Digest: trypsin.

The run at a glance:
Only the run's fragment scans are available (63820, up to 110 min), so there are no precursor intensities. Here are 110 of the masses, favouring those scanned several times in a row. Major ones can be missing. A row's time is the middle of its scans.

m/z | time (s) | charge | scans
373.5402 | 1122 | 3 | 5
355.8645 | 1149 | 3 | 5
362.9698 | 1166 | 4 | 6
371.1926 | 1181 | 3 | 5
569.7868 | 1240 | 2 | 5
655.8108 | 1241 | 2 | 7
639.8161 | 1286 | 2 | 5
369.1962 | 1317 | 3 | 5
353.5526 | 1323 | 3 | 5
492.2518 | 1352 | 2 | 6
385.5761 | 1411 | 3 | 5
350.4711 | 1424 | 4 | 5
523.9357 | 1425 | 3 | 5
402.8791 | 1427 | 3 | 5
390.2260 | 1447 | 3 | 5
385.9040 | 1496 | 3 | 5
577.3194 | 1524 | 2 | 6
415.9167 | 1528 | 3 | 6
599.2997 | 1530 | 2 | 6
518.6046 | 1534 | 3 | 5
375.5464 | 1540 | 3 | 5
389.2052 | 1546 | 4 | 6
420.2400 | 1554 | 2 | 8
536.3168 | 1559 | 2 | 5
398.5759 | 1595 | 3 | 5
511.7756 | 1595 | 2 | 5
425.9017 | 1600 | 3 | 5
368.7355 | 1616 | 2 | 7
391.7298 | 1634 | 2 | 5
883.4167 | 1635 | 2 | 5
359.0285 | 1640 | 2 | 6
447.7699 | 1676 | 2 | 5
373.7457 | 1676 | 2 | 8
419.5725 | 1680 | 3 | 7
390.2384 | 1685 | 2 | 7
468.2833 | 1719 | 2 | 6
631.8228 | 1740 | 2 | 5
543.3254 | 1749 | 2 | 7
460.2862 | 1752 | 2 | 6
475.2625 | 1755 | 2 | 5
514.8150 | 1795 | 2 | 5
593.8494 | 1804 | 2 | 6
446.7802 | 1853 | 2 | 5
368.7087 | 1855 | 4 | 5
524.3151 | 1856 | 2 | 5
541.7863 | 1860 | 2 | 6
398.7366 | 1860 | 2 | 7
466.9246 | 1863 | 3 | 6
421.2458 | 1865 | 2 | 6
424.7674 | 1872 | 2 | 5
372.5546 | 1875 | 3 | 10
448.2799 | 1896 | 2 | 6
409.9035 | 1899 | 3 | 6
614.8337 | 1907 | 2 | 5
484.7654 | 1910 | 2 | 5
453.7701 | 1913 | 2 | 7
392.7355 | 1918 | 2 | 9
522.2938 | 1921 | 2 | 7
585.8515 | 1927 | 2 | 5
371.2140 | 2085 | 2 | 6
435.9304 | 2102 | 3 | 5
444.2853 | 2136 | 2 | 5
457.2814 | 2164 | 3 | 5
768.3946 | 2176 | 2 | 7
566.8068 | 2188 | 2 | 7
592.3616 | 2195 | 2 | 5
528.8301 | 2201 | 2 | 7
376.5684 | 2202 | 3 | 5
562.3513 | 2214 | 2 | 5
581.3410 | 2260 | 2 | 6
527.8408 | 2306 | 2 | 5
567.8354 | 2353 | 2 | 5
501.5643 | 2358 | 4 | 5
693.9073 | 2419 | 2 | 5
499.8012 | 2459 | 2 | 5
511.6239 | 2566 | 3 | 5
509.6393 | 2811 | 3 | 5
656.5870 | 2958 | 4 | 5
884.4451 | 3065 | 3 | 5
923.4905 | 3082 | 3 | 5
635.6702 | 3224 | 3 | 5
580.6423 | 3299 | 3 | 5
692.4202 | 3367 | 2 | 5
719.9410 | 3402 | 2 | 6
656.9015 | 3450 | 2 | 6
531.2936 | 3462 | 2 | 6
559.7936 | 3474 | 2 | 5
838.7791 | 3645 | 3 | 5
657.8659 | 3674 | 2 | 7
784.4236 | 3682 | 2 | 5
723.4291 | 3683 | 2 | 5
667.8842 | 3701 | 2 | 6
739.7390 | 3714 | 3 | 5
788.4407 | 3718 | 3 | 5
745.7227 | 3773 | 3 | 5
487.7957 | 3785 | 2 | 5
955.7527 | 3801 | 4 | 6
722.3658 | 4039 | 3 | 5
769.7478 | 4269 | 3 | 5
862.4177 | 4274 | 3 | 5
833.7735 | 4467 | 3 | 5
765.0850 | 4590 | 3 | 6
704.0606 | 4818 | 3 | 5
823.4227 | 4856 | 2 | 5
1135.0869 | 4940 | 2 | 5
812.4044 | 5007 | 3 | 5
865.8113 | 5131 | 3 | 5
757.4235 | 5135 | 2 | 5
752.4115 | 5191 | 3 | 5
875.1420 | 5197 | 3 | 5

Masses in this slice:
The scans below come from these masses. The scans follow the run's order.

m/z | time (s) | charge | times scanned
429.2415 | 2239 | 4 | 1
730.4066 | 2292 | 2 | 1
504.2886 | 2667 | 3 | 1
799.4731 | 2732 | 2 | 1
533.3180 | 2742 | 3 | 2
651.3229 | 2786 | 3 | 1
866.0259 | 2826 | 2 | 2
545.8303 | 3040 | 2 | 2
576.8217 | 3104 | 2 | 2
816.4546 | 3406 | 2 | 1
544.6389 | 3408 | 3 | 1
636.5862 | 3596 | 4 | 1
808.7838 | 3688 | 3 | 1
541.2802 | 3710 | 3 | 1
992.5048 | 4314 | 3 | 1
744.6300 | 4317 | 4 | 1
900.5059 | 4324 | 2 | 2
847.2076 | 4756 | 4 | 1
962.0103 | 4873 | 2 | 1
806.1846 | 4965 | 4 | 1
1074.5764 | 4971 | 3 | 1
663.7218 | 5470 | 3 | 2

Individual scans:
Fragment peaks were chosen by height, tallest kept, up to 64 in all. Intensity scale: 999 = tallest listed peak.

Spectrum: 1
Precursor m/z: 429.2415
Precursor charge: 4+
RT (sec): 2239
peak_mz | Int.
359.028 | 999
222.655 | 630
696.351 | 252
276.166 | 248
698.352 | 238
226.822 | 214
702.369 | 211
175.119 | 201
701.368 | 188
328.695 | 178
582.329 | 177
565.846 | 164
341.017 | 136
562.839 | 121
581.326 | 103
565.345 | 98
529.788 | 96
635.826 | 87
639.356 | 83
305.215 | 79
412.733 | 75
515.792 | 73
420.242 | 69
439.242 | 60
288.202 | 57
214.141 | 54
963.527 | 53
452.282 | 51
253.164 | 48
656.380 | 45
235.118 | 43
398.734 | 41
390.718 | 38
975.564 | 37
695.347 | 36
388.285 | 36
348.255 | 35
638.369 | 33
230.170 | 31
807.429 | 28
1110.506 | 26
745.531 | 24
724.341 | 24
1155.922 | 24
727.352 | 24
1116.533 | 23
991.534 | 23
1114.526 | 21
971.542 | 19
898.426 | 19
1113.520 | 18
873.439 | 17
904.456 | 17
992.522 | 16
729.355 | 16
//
Best hit: [TMTpro]-DRFTPHPDLRR
ID confidence: 99%
What each peak is: 175.119: y1 +R; 222.655: y3^2 +LR; 656.380: y5 +PD; 328.695: y5^2; 991.534: y8 +TPH; 420.242: b1 +[TMTpro]-D; 412.733: b4^2 +RFT; 529.788: b6^2 +PH; 635.826: b8^2 +PD; 214.141: y3-NH3^2; 638.369: y5-H2O; 639.356: y5-NH3; 807.429: b4-NH3; 305.215: intact tag

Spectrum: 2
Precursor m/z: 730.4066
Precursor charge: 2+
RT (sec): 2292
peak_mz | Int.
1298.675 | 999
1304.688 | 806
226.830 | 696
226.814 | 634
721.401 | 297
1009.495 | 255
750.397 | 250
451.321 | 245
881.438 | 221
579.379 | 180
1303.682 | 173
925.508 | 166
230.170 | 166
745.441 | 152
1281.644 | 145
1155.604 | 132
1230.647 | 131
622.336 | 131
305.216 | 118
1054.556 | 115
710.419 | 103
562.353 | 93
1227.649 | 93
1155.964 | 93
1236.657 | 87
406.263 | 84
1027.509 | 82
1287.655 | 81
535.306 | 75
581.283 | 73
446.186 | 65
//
Best hit: [TMTpro]-TESQMQK[TMTpro]
ID confidence: 99%
What each peak is: 451.321: y1 +K[TMTpro]; 579.379: y2 +Q; 710.419: y3 +M; 925.508: y5 +SQ; 1054.556: y6 +E; 406.263: b1 +[TMTpro]-T; 535.306: b2 +E; 622.336: b3 +S; 750.397: b4 +Q; 881.438: b5 +M; 1009.495: b6 +Q; 562.353: y2-NH3; 721.401: precursor-H2O^2; 305.216: intact tag

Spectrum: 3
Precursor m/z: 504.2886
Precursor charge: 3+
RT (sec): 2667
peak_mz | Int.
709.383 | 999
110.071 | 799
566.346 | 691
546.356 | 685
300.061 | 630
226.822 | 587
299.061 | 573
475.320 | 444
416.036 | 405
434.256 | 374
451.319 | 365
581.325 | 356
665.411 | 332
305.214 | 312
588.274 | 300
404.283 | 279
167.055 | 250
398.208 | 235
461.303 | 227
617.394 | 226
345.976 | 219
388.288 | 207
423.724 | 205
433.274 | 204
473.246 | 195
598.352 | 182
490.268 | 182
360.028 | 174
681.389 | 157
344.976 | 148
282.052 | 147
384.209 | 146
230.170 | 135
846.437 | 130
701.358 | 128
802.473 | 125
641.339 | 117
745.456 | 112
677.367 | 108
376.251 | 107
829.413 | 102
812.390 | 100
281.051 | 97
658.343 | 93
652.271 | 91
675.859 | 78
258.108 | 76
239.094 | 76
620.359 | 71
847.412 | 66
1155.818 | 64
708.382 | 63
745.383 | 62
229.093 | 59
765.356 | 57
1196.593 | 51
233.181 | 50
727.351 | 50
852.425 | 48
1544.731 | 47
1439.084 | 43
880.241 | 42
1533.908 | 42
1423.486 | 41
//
Best hit: [TMTpro]-EFQHVDK[TMTpro]
ID confidence: 99%
What each peak is: 451.319: y1 +K[TMTpro]; 566.346: y2 +D; 665.411: y3 +V; 802.473: y4 +H; 434.256: b1 +[TMTpro]-E; 581.325: b2 +F; 709.383: b3 +Q; 846.437: b4 +H; 423.724: b4^2; 829.413: b4-NH3; 681.389: a3; 110.071: immonium H; 305.214: intact tag

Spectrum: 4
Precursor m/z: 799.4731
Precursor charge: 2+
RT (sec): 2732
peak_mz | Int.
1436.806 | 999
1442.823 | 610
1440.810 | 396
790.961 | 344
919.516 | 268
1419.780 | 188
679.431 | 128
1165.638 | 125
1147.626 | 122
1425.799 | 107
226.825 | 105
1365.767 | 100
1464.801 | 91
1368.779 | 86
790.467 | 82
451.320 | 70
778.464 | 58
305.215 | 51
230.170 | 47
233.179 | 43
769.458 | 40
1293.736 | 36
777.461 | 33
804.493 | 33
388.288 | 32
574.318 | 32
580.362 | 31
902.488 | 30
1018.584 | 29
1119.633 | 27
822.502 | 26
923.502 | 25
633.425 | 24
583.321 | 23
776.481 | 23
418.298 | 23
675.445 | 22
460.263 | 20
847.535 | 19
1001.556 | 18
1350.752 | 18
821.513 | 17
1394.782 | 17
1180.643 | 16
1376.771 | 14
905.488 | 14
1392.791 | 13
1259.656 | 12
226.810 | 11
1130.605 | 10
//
Best hit: [TMTpro]-LTREDVEK[TMTpro]
ID confidence: 50%
Runners-up: [TMTpro]-ITREDVEK[TMTpro] 50%
What each peak is (best match): 451.320: y1 +K[TMTpro]; 580.362: y2 +E; 679.431: y3 +V; 923.502: y5 +ED; 1180.643: y7 +TR; 418.298: b1 +[TMTpro]-L; 675.445: b3 +TR; 804.493: b4 +E; 919.516: b5 +D; 460.263: b5^2; 1018.584: b6 +V; 1147.626: b7 +E; 574.318: b7^2; 905.488: y5-H2O; 902.488: b5-NH3; 1001.556: b6-NH3; 1130.605: b7-NH3; 1119.633: a7; 790.467: precursor-H2O^2; 790.961: precursor-NH3^2; 305.215: intact tag

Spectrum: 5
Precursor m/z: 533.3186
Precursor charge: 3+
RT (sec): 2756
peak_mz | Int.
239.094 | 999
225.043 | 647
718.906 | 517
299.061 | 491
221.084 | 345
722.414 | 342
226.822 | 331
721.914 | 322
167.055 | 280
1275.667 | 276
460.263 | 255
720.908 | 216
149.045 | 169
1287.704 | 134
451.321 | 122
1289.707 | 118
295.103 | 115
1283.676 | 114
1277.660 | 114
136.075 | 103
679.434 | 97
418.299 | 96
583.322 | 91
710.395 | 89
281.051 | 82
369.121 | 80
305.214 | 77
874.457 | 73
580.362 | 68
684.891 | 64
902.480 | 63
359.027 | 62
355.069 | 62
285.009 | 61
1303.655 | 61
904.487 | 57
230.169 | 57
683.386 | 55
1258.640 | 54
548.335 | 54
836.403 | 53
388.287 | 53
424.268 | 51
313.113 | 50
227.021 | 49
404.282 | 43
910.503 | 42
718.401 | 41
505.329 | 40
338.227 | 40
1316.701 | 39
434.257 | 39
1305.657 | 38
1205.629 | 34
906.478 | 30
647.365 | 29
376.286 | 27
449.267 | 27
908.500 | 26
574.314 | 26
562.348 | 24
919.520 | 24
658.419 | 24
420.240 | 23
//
Best hit: [TMTpro]-LTREDVEK[TMTpro]
ID confidence: 45%
Runners-up: [TMTpro]-ITREDVEK[TMTpro] 45%
What each peak is (best match): 451.321: y1 +K[TMTpro]; 580.362: y2 +E; 679.434: y3 +V; 418.299: b1 +[TMTpro]-L; 338.227: b3^2 +TR; 919.520: b5 +ED; 460.263: b5^2; 574.314: b7^2 +VE; 562.348: y2-H2O; 906.478: y5-NH3; 658.419: b3-NH3; 305.214: intact tag

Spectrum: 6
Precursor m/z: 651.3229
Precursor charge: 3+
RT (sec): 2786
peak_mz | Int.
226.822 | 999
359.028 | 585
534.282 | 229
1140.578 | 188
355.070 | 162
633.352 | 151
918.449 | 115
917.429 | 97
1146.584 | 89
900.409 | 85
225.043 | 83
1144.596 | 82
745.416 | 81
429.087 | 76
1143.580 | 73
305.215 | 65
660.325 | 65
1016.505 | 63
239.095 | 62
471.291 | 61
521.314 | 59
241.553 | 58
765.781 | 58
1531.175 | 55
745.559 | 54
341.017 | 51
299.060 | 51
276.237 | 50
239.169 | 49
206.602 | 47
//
Best hit: [TMTpro]-NDVESSVQEENLER
ID confidence: 90%
What each peak is: 660.325: y5; 917.429: y7 +QE; 1016.505: y8 +V; 534.282: b2 +[TMTpro]-ND; 633.352: b3 +V; 900.409: y7-NH3; 918.449: b6-H2O; 305.215: intact tag

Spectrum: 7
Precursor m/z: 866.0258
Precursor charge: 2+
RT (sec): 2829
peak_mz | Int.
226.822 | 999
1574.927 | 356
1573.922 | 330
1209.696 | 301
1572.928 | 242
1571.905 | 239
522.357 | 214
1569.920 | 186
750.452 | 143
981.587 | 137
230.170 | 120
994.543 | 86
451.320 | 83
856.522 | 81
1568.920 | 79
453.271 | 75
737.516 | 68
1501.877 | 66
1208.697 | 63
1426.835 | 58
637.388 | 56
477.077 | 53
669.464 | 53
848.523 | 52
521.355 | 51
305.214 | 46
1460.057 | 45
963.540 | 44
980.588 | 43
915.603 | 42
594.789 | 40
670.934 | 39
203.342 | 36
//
Best hit: [TMTpro]-K[TMTpro]EDLDAK[TMTpro]
ID confidence: 95%
What each peak is: 451.320: y1 +K[TMTpro]; 522.357: y2 +A; 637.388: y3 +D; 994.543: y6 +EDL; 737.516: b1 +[TMTpro]-K[TMTpro]; 981.587: b3 +ED; 1209.696: b5 +LD; 305.214: intact tag

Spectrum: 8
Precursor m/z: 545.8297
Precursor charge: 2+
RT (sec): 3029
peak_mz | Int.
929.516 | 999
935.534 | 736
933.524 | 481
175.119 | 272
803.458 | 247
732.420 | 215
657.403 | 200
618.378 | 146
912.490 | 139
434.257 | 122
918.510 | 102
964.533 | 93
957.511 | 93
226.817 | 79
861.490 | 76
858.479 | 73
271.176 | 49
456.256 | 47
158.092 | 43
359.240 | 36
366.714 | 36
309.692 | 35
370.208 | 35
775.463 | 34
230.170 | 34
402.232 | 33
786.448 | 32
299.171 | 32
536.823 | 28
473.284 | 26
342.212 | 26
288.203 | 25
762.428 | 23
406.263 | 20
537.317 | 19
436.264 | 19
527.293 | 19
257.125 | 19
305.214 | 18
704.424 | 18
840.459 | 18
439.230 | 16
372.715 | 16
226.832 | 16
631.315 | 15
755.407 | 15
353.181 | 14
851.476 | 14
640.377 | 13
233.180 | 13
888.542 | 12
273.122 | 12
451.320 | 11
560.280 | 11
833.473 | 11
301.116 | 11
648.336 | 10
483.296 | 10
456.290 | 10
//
Best hit: [TMTpro]-ELANAIR
ID confidence: 95%
What each peak is: 175.119: y1 +R; 288.203: y2 +I; 359.240: y3 +A; 473.284: y4 +N; 657.403: y6 +LA; 434.257: b1 +[TMTpro]-E; 618.378: b3 +LA; 732.420: b4 +N; 803.458: b5 +A; 158.092: y1-NH3; 271.176: y2-NH3; 342.212: y3-NH3; 456.256: y4-NH3; 527.293: y5-NH3; 640.377: y6-NH3; 406.263: a1; 704.424: a4; 775.463: a5; 536.823: precursor-H2O^2; 537.317: precursor-NH3^2; 257.125: int ANA; 299.171: int LAN; 370.208: int LANA; 305.214: intact tag

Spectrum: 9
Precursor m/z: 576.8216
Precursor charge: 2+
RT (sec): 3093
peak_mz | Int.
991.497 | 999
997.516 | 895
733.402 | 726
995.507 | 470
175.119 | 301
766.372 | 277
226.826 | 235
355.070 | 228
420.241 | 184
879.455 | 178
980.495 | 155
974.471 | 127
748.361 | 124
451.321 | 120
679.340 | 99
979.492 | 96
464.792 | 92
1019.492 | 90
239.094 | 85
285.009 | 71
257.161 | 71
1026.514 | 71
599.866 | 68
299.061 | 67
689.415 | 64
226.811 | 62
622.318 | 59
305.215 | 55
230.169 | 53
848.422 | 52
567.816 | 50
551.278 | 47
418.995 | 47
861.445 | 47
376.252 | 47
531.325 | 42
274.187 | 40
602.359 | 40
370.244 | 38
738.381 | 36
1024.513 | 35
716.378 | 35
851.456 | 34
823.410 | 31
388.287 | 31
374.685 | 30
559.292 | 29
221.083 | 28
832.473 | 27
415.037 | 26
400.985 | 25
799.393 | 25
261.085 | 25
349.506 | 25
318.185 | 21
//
Best hit: [TMTpro]-DMNTIVR
ID confidence: 65%
Runners-up: [TMTpro]-DMNITVR 10%; none of these 25%
What each peak is (best match): 175.119: y1 +R; 274.187: y2 +V; 602.359: y5 +NTI; 733.402: y6 +M; 420.241: b1 +[TMTpro]-D; 551.278: b2 +M; 766.372: b4 +NT; 879.455: b5 +I; 257.161: y2-NH3; 370.244: y3-NH3; 716.378: y6-NH3; 748.361: b4-H2O; 861.445: b5-H2O; 738.381: a4; 851.456: a5; 567.816: precursor-H2O^2; 305.215: intact tag

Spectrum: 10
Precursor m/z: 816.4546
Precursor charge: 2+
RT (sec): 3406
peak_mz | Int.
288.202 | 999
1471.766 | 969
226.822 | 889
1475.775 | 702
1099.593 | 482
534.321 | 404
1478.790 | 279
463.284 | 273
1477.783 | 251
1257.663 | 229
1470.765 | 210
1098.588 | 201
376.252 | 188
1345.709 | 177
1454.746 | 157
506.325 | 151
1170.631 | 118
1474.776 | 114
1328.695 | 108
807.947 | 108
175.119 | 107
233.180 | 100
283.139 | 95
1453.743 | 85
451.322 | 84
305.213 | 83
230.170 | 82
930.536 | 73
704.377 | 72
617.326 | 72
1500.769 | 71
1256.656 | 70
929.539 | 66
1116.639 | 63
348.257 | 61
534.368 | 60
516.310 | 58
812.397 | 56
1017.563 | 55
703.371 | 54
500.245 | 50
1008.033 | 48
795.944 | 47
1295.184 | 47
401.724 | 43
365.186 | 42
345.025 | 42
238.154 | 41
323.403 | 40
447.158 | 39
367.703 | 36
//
Best hit: [TMTpro]-ASAPGQISVNDLR
ID confidence: 99%
What each peak is: 175.119: y1 +R; 288.202: y2 +L; 703.371: y6; 1098.588: y10; 1256.656: y12 +SA; 376.252: b1 +[TMTpro]-A; 463.284: b2 +S; 534.321: b3 +A; 929.539: b7; 500.245: y4-NH3; 516.310: b3-H2O; 348.257: a1; 506.325: a3; 807.947: precursor-NH3^2; 283.139: int PGQ; 305.213: intact tag; 930.536: b7 iso1

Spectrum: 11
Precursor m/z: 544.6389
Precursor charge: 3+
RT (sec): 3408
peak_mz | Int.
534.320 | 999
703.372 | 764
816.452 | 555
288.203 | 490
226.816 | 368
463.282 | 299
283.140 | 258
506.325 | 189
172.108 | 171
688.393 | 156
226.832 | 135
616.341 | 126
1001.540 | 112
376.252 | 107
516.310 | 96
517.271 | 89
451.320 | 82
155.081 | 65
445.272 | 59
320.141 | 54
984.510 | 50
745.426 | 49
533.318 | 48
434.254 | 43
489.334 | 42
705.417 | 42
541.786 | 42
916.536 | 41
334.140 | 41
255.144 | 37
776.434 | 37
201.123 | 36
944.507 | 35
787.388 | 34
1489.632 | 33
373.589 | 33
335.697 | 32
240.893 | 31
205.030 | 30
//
The same neutral mass as scan 10, in a different charge state and at about the same time. Shared peaks include scan 10's b1, b2, b3, y2 and y6.
Best hit: [TMTpro]-ASAPGQISVNDLR
ID confidence: 99%
What each peak is: 288.203: y2 +LR; 517.271: y4 +ND; 616.341: y5 +V; 703.372: y6 +S; 944.507: y8 +QI; 1001.540: y9 +G; 376.252: b1 +[TMTpro]-A; 463.282: b2 +S; 534.320: b3 +A; 688.393: b5 +PG; 816.452: b6 +Q; 984.510: y9-NH3; 445.272: b2-H2O; 516.310: b3-H2O; 506.325: a3; 155.081: int PG; 201.123: int IS; 283.140: int PGQ

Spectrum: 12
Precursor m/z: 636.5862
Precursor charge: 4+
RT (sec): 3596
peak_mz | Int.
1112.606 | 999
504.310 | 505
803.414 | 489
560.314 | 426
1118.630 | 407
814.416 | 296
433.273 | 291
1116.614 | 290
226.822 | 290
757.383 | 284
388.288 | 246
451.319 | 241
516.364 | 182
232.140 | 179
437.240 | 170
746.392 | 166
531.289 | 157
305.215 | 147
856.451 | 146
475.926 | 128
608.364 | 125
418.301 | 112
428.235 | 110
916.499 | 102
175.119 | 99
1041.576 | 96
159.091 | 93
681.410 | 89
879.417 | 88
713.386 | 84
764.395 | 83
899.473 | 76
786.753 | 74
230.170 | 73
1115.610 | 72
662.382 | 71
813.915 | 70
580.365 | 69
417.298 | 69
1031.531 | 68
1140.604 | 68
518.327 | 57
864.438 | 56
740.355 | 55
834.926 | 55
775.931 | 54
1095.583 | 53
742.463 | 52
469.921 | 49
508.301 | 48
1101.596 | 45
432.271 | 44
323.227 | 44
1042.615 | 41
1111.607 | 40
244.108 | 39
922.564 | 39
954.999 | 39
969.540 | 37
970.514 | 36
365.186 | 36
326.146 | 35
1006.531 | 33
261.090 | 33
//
Best hit: [TMTpro]-QAMEDNK[TMTpro]SDIGWGSQIR
ID confidence: 99%
What each peak is: 175.119: y1 +R; 560.314: y5; 746.392: y6 +W; 803.414: y7 +G; 916.499: y8 +I; 1031.531: y9 +D; 775.931: y11^2 +K[TMTpro]S; 954.999: y14^2 +EDN; 433.273: b1 +[TMTpro]-Q; 504.310: b2 +A; 764.395: b4 +ME; 879.417: b5 +D; 713.386: b7^2 +NK[TMTpro]; 814.416: b9^2 +SD; 899.473: b11^2 +IG; 365.186: y6-NH3^2; 662.382: int DNK[TMTpro]; 159.091: immonium W; 305.215: intact tag
Further peaks fit a co-eluting peptide: [TMTpro]-LVPEGIEGR (2+, m/z 637.38): 232.140: y2; 531.289: y5; 757.383: y7; 856.451: y8; 1042.615: b7

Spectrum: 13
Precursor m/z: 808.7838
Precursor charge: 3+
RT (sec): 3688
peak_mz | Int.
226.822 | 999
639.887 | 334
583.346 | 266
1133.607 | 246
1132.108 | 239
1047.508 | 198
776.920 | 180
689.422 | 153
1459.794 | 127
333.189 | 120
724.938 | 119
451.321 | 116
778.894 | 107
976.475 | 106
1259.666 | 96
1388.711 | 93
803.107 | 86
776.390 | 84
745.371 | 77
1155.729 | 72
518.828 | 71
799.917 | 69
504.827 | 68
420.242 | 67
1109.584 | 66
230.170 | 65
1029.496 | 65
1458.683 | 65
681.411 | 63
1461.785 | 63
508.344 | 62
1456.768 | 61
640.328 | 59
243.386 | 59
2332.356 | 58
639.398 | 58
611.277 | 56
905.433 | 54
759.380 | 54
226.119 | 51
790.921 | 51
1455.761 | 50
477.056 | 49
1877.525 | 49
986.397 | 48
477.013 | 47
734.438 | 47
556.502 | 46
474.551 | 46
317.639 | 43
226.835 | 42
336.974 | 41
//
Best hit: [TMTpro]-K[TMTpro]NNAELVAAEQSLDSAR
ID confidence: 99%
What each peak is: 333.189: y3 +SAR; 776.390: y7; 905.433: y8 +E; 976.475: y9 +A; 1047.508: y10 +A; 1259.666: y12 +LV; 1388.711: y13 +E; 518.828: b4^2; 583.346: b5^2 +E; 639.887: b6^2 +L; 689.422: b7^2 +V; 724.938: b8^2 +A; 1029.496: y10-H2O; 803.107: precursor-NH3^3

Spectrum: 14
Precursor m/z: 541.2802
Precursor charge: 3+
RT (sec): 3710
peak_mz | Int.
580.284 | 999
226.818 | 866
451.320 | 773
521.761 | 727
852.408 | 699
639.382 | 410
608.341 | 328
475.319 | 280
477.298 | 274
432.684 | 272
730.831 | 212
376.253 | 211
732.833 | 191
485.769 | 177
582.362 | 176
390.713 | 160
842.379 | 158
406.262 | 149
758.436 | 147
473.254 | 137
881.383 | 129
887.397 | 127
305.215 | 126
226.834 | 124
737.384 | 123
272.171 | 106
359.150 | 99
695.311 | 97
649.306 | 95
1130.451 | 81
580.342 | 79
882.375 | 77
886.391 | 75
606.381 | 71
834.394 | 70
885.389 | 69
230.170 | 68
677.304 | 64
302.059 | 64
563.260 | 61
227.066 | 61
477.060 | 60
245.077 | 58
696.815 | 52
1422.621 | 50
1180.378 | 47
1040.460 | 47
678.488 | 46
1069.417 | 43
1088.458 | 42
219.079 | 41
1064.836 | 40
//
Best hit: [TMTpro]-TAMEDMGMK[TMTpro]
ID confidence: 99%
What each peak is: 451.320: y1 +K[TMTpro]; 582.362: y2 +M; 639.382: y3 +G; 406.262: b1 +[TMTpro]-T; 477.298: b2 +A; 608.341: b3 +M; 737.384: b4 +E; 852.408: b5 +D; 1040.460: b7 +MG; 834.394: b5-H2O; 580.342: a3; 305.215: intact tag

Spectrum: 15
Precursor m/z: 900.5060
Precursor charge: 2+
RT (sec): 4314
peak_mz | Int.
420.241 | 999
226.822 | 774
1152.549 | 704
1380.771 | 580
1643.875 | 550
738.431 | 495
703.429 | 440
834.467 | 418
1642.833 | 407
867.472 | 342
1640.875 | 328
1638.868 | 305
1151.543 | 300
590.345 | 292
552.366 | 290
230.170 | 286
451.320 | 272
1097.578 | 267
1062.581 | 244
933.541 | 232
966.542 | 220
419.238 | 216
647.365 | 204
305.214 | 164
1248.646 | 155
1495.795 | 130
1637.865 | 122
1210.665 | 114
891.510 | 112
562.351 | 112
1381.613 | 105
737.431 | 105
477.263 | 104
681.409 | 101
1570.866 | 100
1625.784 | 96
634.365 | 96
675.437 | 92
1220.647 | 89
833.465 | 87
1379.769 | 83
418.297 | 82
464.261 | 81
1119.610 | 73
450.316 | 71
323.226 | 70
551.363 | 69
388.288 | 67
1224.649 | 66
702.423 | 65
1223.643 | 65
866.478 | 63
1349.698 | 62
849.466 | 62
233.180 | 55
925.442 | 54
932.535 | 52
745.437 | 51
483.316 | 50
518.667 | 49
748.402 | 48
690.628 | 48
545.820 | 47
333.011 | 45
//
Best hit: [TMTpro]-N[Deamidated]GLLMVEGETK[TMTpro]
ID confidence: 99%
What each peak is: 451.320: y1 +K[TMTpro]; 552.366: y2 +T; 681.409: y3 +E; 738.431: y4 +G; 867.472: y5 +E; 966.542: y6 +V; 1097.578: y7 +M; 1210.665: y8 +L; 1380.771: y10 +GL; 420.241: b1 +[TMTpro]-N[Deamidated]; 477.263: b2 +G; 590.345: b3 +L; 703.429: b4 +L; 834.467: b5 +M; 933.541: b6 +V; 1062.581: b7 +E; 1119.610: b8 +G; 1248.646: b9 +E; 1349.698: b10 +T; 849.466: y5-H2O; 562.351: a3; 675.437: a4; 1220.647: a9; 305.214: intact tag

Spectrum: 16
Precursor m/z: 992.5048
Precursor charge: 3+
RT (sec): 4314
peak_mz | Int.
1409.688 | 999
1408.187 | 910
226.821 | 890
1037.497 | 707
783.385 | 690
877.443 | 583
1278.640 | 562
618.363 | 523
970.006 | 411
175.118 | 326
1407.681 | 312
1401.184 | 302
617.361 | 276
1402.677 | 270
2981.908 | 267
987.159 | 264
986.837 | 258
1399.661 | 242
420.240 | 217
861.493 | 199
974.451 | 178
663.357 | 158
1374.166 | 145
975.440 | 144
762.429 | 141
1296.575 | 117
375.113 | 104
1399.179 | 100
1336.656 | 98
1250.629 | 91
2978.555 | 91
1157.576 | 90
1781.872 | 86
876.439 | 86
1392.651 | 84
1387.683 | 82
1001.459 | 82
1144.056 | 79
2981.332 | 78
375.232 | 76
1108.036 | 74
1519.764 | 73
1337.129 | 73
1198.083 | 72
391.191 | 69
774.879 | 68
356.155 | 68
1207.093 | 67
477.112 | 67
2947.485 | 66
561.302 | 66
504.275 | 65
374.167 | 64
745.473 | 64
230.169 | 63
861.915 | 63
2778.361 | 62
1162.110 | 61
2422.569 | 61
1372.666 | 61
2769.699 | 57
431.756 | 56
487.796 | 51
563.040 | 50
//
Best hit: [TMTpro]-DGSVVVLGYTDRIGSDAYNQGLSER
ID confidence: 99%
What each peak is: 175.118: y1 +R; 391.191: y3 +SE; 504.275: y4 +L; 561.302: y5 +G; 1037.497: y9; 1296.575: y12 +GSD; 783.385: y14^2 +RI; 1001.459: y18^2; 1278.640: y24^2; 420.240: b1 +[TMTpro]-D; 663.357: b4 +GSV; 762.429: b5 +V; 861.493: b6 +V; 970.006: b16^2; 1336.656: b23^2; 1401.184: b24^2 +E; 374.167: y3-NH3; 1392.651: y13-NH3; 774.879: y14-NH3^2; 1198.083: y22-NH3^2; 986.837: precursor-NH3^3

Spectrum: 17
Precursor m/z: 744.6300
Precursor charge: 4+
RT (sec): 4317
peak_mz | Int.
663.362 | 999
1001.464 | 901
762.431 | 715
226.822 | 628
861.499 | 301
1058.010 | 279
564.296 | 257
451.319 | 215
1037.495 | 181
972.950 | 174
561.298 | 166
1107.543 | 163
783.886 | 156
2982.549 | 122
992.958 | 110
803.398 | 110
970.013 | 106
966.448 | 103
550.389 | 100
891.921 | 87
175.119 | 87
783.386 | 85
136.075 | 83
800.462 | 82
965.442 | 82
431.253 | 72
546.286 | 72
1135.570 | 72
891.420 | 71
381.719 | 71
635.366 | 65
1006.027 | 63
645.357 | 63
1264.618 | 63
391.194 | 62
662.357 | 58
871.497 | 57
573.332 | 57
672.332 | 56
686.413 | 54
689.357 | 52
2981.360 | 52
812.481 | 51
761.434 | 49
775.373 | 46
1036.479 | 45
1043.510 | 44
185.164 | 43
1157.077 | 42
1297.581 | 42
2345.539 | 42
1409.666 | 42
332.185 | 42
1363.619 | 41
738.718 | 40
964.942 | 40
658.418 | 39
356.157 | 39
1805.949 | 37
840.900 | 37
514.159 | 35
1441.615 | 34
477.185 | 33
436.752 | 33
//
Same neutral mass as scan 16, at another charge and at about the same time. Shared peaks include scan 16's b6, b16^2, y1, y3, y5, y9, y14^2 and y18^2.
Best hit: [TMTpro]-DGSVVVLGYTDRIGSDAYNQGLSER
ID confidence: 99%
What each peak is: 175.119: y1 +R; 391.194: y3 +SE; 561.298: y5 +GL; 689.357: y6 +Q; 803.398: y7 +N; 1037.495: y9 +AY; 1409.666: y13; 783.386: y14^2 +R; 840.900: y15^2 +D; 891.420: y16^2 +T; 972.950: y17^2 +Y; 1001.464: y18^2 +G; 1058.010: y19^2 +L; 1107.543: y20^2 +V; 1157.077: y21^2 +V; 564.296: b3 +[TMTpro]-DGS; 663.362: b4 +V; 762.431: b5 +V; 861.499: b6 +V; 970.013: b16^2; 672.332: y6-NH3; 992.958: y18-NH3^2; 546.286: b3-H2O; 645.357: b4-H2O; 1135.570: b19-NH3^2; 635.366: a4; 136.075: immonium Y; 783.886: y14^2 iso1; 891.921: y16^2 iso1

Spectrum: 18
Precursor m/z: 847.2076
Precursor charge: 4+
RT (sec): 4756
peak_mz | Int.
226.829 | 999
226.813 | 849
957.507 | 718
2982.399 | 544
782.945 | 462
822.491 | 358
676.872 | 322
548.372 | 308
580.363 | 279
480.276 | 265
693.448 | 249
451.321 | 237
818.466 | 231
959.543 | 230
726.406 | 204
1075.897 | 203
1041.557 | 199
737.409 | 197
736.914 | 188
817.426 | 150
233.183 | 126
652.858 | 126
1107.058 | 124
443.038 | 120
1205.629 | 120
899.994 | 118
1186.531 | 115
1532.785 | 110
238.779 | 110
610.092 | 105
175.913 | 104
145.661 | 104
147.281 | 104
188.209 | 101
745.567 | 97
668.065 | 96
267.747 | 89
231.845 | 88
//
Best hit: [TMTpro]-NGEAEK[TMTpro]DVIAYDPAMTLHELEK[TMTpro]
ID confidence: 99%
What each peak is: 451.321: y1 +K[TMTpro]; 580.363: y2 +E; 693.448: y3 +L; 822.491: y4 +E; 959.543: y5 +H; 480.276: y5^2; 652.858: y8^2 +MTL; 736.914: y10^2 +PA; 676.872: b7^2; 726.406: b8^2 +V; 782.945: b9^2 +I; 818.466: b10^2 +A; 899.994: b11^2 +Y; 957.507: b12^2 +D; 1041.557: b14^2 +PA; 1107.058: b15^2 +M; 1205.629: b17-NH3^2; 737.409: y10^2 iso1

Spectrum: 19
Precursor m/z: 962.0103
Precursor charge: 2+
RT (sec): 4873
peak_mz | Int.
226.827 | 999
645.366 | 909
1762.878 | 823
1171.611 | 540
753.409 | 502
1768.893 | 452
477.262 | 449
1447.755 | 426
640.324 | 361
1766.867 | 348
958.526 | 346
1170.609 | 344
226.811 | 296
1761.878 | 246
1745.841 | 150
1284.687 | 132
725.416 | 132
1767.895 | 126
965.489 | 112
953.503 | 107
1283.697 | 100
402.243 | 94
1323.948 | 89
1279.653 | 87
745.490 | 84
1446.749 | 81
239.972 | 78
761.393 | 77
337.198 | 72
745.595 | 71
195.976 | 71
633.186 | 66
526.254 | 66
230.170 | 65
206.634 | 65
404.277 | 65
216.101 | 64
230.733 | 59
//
Best hit: [TMTpro]-GDYLPDVVDATAGLGR
ID confidence: 90%
What each peak is: 402.243: y4; 645.366: y7 +ATA; 958.526: y10 +VVD; 1170.609: y12 +PD; 1283.697: y13 +L; 1446.749: y14 +Y; 477.262: b2 +[TMTpro]-GD; 640.324: b3 +Y; 753.409: b4 +L; 965.489: b6 +PD; 725.416: a4; 953.503: precursor-NH3^2

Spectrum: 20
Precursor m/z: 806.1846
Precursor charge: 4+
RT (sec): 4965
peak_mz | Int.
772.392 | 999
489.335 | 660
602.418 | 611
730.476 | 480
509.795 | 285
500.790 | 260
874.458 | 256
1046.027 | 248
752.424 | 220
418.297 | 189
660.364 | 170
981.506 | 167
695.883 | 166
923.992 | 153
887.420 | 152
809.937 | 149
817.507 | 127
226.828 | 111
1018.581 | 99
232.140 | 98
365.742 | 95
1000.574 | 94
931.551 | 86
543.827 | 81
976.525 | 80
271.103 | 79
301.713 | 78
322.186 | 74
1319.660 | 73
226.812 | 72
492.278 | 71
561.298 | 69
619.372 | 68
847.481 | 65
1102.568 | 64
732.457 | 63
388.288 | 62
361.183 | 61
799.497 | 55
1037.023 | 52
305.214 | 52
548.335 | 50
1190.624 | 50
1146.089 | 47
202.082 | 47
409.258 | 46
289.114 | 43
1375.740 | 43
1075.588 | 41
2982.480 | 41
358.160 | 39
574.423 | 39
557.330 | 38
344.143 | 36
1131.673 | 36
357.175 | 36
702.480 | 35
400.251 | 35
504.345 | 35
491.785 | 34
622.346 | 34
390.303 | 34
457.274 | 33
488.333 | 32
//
Best hit: [TMTpro]-LALQSNSLEDVEDLAK[TMTpro]DPNSIEGR
ID confidence: 99%
What each peak is: 232.140: y2 +GR; 361.183: y3 +E; 561.298: y5 +SI; 772.392: y7 +PN; 887.420: y8 +D; 660.364: y9^2 +K[TMTpro]; 695.883: y10^2 +A; 752.424: y11^2 +L; 809.937: y12^2 +D; 874.458: y13^2 +E; 923.992: y14^2 +V; 981.506: y15^2 +D; 1046.027: y16^2 +E; 1102.568: y17^2 +L; 1146.089: y18^2 +S; 418.297: b1 +[TMTpro]-L; 489.335: b2 +A; 602.418: b3 +L; 730.476: b4 +Q; 817.507: b5 +S; 931.551: b6 +N; 1018.581: b7 +S; 1131.673: b8 +L; 1375.740: b10 +ED; 1037.023: y16-H2O^2; 799.497: b5-H2O; 1000.574: b7-H2O; 390.303: a1; 574.423: a3; 702.480: a4; 202.082: int SN; 271.103: int SNS-H2O; 289.114: int SNS; 344.143: int EDV; 358.160: int LED; 504.345: int AK[TMTpro]; 548.335: int K[TMTpro]D; 619.372: int AK[TMTpro]D; 732.457: int DLAK[TMTpro]; 305.214: intact tag

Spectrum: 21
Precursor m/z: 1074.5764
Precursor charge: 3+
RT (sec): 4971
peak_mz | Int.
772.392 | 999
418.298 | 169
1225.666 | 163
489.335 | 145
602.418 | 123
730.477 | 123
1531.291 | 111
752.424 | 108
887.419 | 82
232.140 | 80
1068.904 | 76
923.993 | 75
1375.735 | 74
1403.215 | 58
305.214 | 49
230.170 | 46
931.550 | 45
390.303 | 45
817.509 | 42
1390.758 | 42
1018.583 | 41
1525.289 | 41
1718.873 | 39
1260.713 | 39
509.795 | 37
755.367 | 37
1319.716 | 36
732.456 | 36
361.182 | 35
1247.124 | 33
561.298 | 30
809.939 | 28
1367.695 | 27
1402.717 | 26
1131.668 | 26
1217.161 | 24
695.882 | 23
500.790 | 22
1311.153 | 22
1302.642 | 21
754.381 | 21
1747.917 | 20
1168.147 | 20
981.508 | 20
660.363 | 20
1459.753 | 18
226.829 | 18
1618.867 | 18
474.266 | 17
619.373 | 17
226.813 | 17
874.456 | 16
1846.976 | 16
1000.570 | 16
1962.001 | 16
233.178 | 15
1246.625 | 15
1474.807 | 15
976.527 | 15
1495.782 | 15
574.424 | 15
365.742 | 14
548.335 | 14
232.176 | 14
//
Same neutral mass as scan 20, in a different charge state and at about the same time. Shared peaks include scan 20's y8, y9^2, y10^2, y11^2, y12^2, y13^2, y14^2 and y15^2.
Best hit: [TMTpro]-LALQSNSLEDVEDLAK[TMTpro]DPNSIEGR
ID confidence: 99%
What each peak is: 232.140: y2 +GR; 361.182: y3 +E; 474.266: y4 +I; 561.298: y5 +S; 772.392: y7 +PN; 887.419: y8 +D; 1319.716: y9 +K[TMTpro]; 660.363: y9^2; 1390.758: y10 +A; 695.882: y10^2; 752.424: y11^2 +L; 1618.867: y12 +D; 809.939: y12^2; 1747.917: y13 +E; 874.456: y13^2; 1846.976: y14 +V; 923.993: y14^2; 1962.001: y15 +D; 981.508: y15^2; 1246.625: y20^2; 1402.717: y23^2 +ALQ; 418.298: b1 +[TMTpro]-L; 489.335: b2 +A; 602.418: b3 +L; 730.477: b4 +Q; 817.509: b5 +S; 931.550: b6 +N; 1018.583: b7 +S; 1131.668: b8 +L; 1260.713: b9 +E; 1375.735: b10 +D; 1474.807: b11 +V; 1718.873: b13 +ED; 1168.147: b16^2 +LAK[TMTpro]; 1225.666: b17^2 +D; 1495.782: b22^2; 754.381: y7-H2O; 755.367: y7-NH3; 1000.570: b7-H2O; 1217.161: b17-NH3^2; 390.303: a1; 574.424: a3; 1068.904: precursor-NH3^3; 548.335: int K[TMTpro]D; 619.373: int AK[TMTpro]D; 732.456: int DLAK[TMTpro]; 305.214: intact tag; 1247.124: y20^2 iso1; 1403.215: y23^2 iso1

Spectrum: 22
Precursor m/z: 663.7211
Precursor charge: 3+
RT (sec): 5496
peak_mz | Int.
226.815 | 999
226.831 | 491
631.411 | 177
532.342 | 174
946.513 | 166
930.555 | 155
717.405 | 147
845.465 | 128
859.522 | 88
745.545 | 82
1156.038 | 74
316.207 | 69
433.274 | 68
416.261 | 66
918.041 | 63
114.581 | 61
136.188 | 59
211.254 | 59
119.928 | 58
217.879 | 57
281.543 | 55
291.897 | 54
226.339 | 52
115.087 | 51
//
Best hit: [TMTpro]-QVVIDAITQGMLVAAR
ID confidence: 99%
What each peak is: 416.261: y4; 717.405: y7 +GML; 845.465: y8 +Q; 946.513: y9 +T; 433.274: b1 +[TMTpro]-Q; 532.342: b2 +V; 631.411: b3 +V; 859.522: b5 +ID; 930.555: b6 +A

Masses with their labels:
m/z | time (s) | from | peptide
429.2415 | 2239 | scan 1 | [TMTpro]-DRFTPHPDLRR
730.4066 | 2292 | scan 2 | [TMTpro]-TESQMQK[TMTpro]
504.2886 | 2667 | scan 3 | [TMTpro]-EFQHVDK[TMTpro]
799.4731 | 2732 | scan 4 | [TMTpro]-LTREDVEK[TMTpro] (I or L uncertain)
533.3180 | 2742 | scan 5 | [TMTpro]-LTREDVEK[TMTpro] (I or L uncertain)
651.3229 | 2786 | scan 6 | [TMTpro]-NDVESSVQEENLER
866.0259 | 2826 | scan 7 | [TMTpro]-K[TMTpro]EDLDAK[TMTpro]
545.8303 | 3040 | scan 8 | [TMTpro]-ELANAIR
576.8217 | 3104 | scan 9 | [TMTpro]-DMNTIVR (uncertain)
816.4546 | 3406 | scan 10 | [TMTpro]-ASAPGQISVNDLR
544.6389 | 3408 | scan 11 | [TMTpro]-ASAPGQISVNDLR
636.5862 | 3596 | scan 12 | [TMTpro]-QAMEDNK[TMTpro]SDIGWGSQIR
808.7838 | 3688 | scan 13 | [TMTpro]-K[TMTpro]NNAELVAAEQSLDSAR
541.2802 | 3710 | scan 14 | [TMTpro]-TAMEDMGMK[TMTpro]
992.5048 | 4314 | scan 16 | [TMTpro]-DGSVVVLGYTDRIGSDAYNQGLSER
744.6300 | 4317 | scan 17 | [TMTpro]-DGSVVVLGYTDRIGSDAYNQGLSER
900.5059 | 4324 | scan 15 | [TMTpro]-N[Deamidated]GLLMVEGETK[TMTpro]
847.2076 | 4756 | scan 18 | [TMTpro]-NGEAEK[TMTpro]DVIAYDPAMTLHELEK[TMTpro]
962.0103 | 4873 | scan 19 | [TMTpro]-GDYLPDVVDATAGLGR
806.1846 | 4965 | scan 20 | [TMTpro]-LALQSNSLEDVEDLAK[TMTpro]DPNSIEGR
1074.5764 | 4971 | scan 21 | [TMTpro]-LALQSNSLEDVEDLAK[TMTpro]DPNSIEGR
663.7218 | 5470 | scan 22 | [TMTpro]-QVVIDAITQGMLVAAR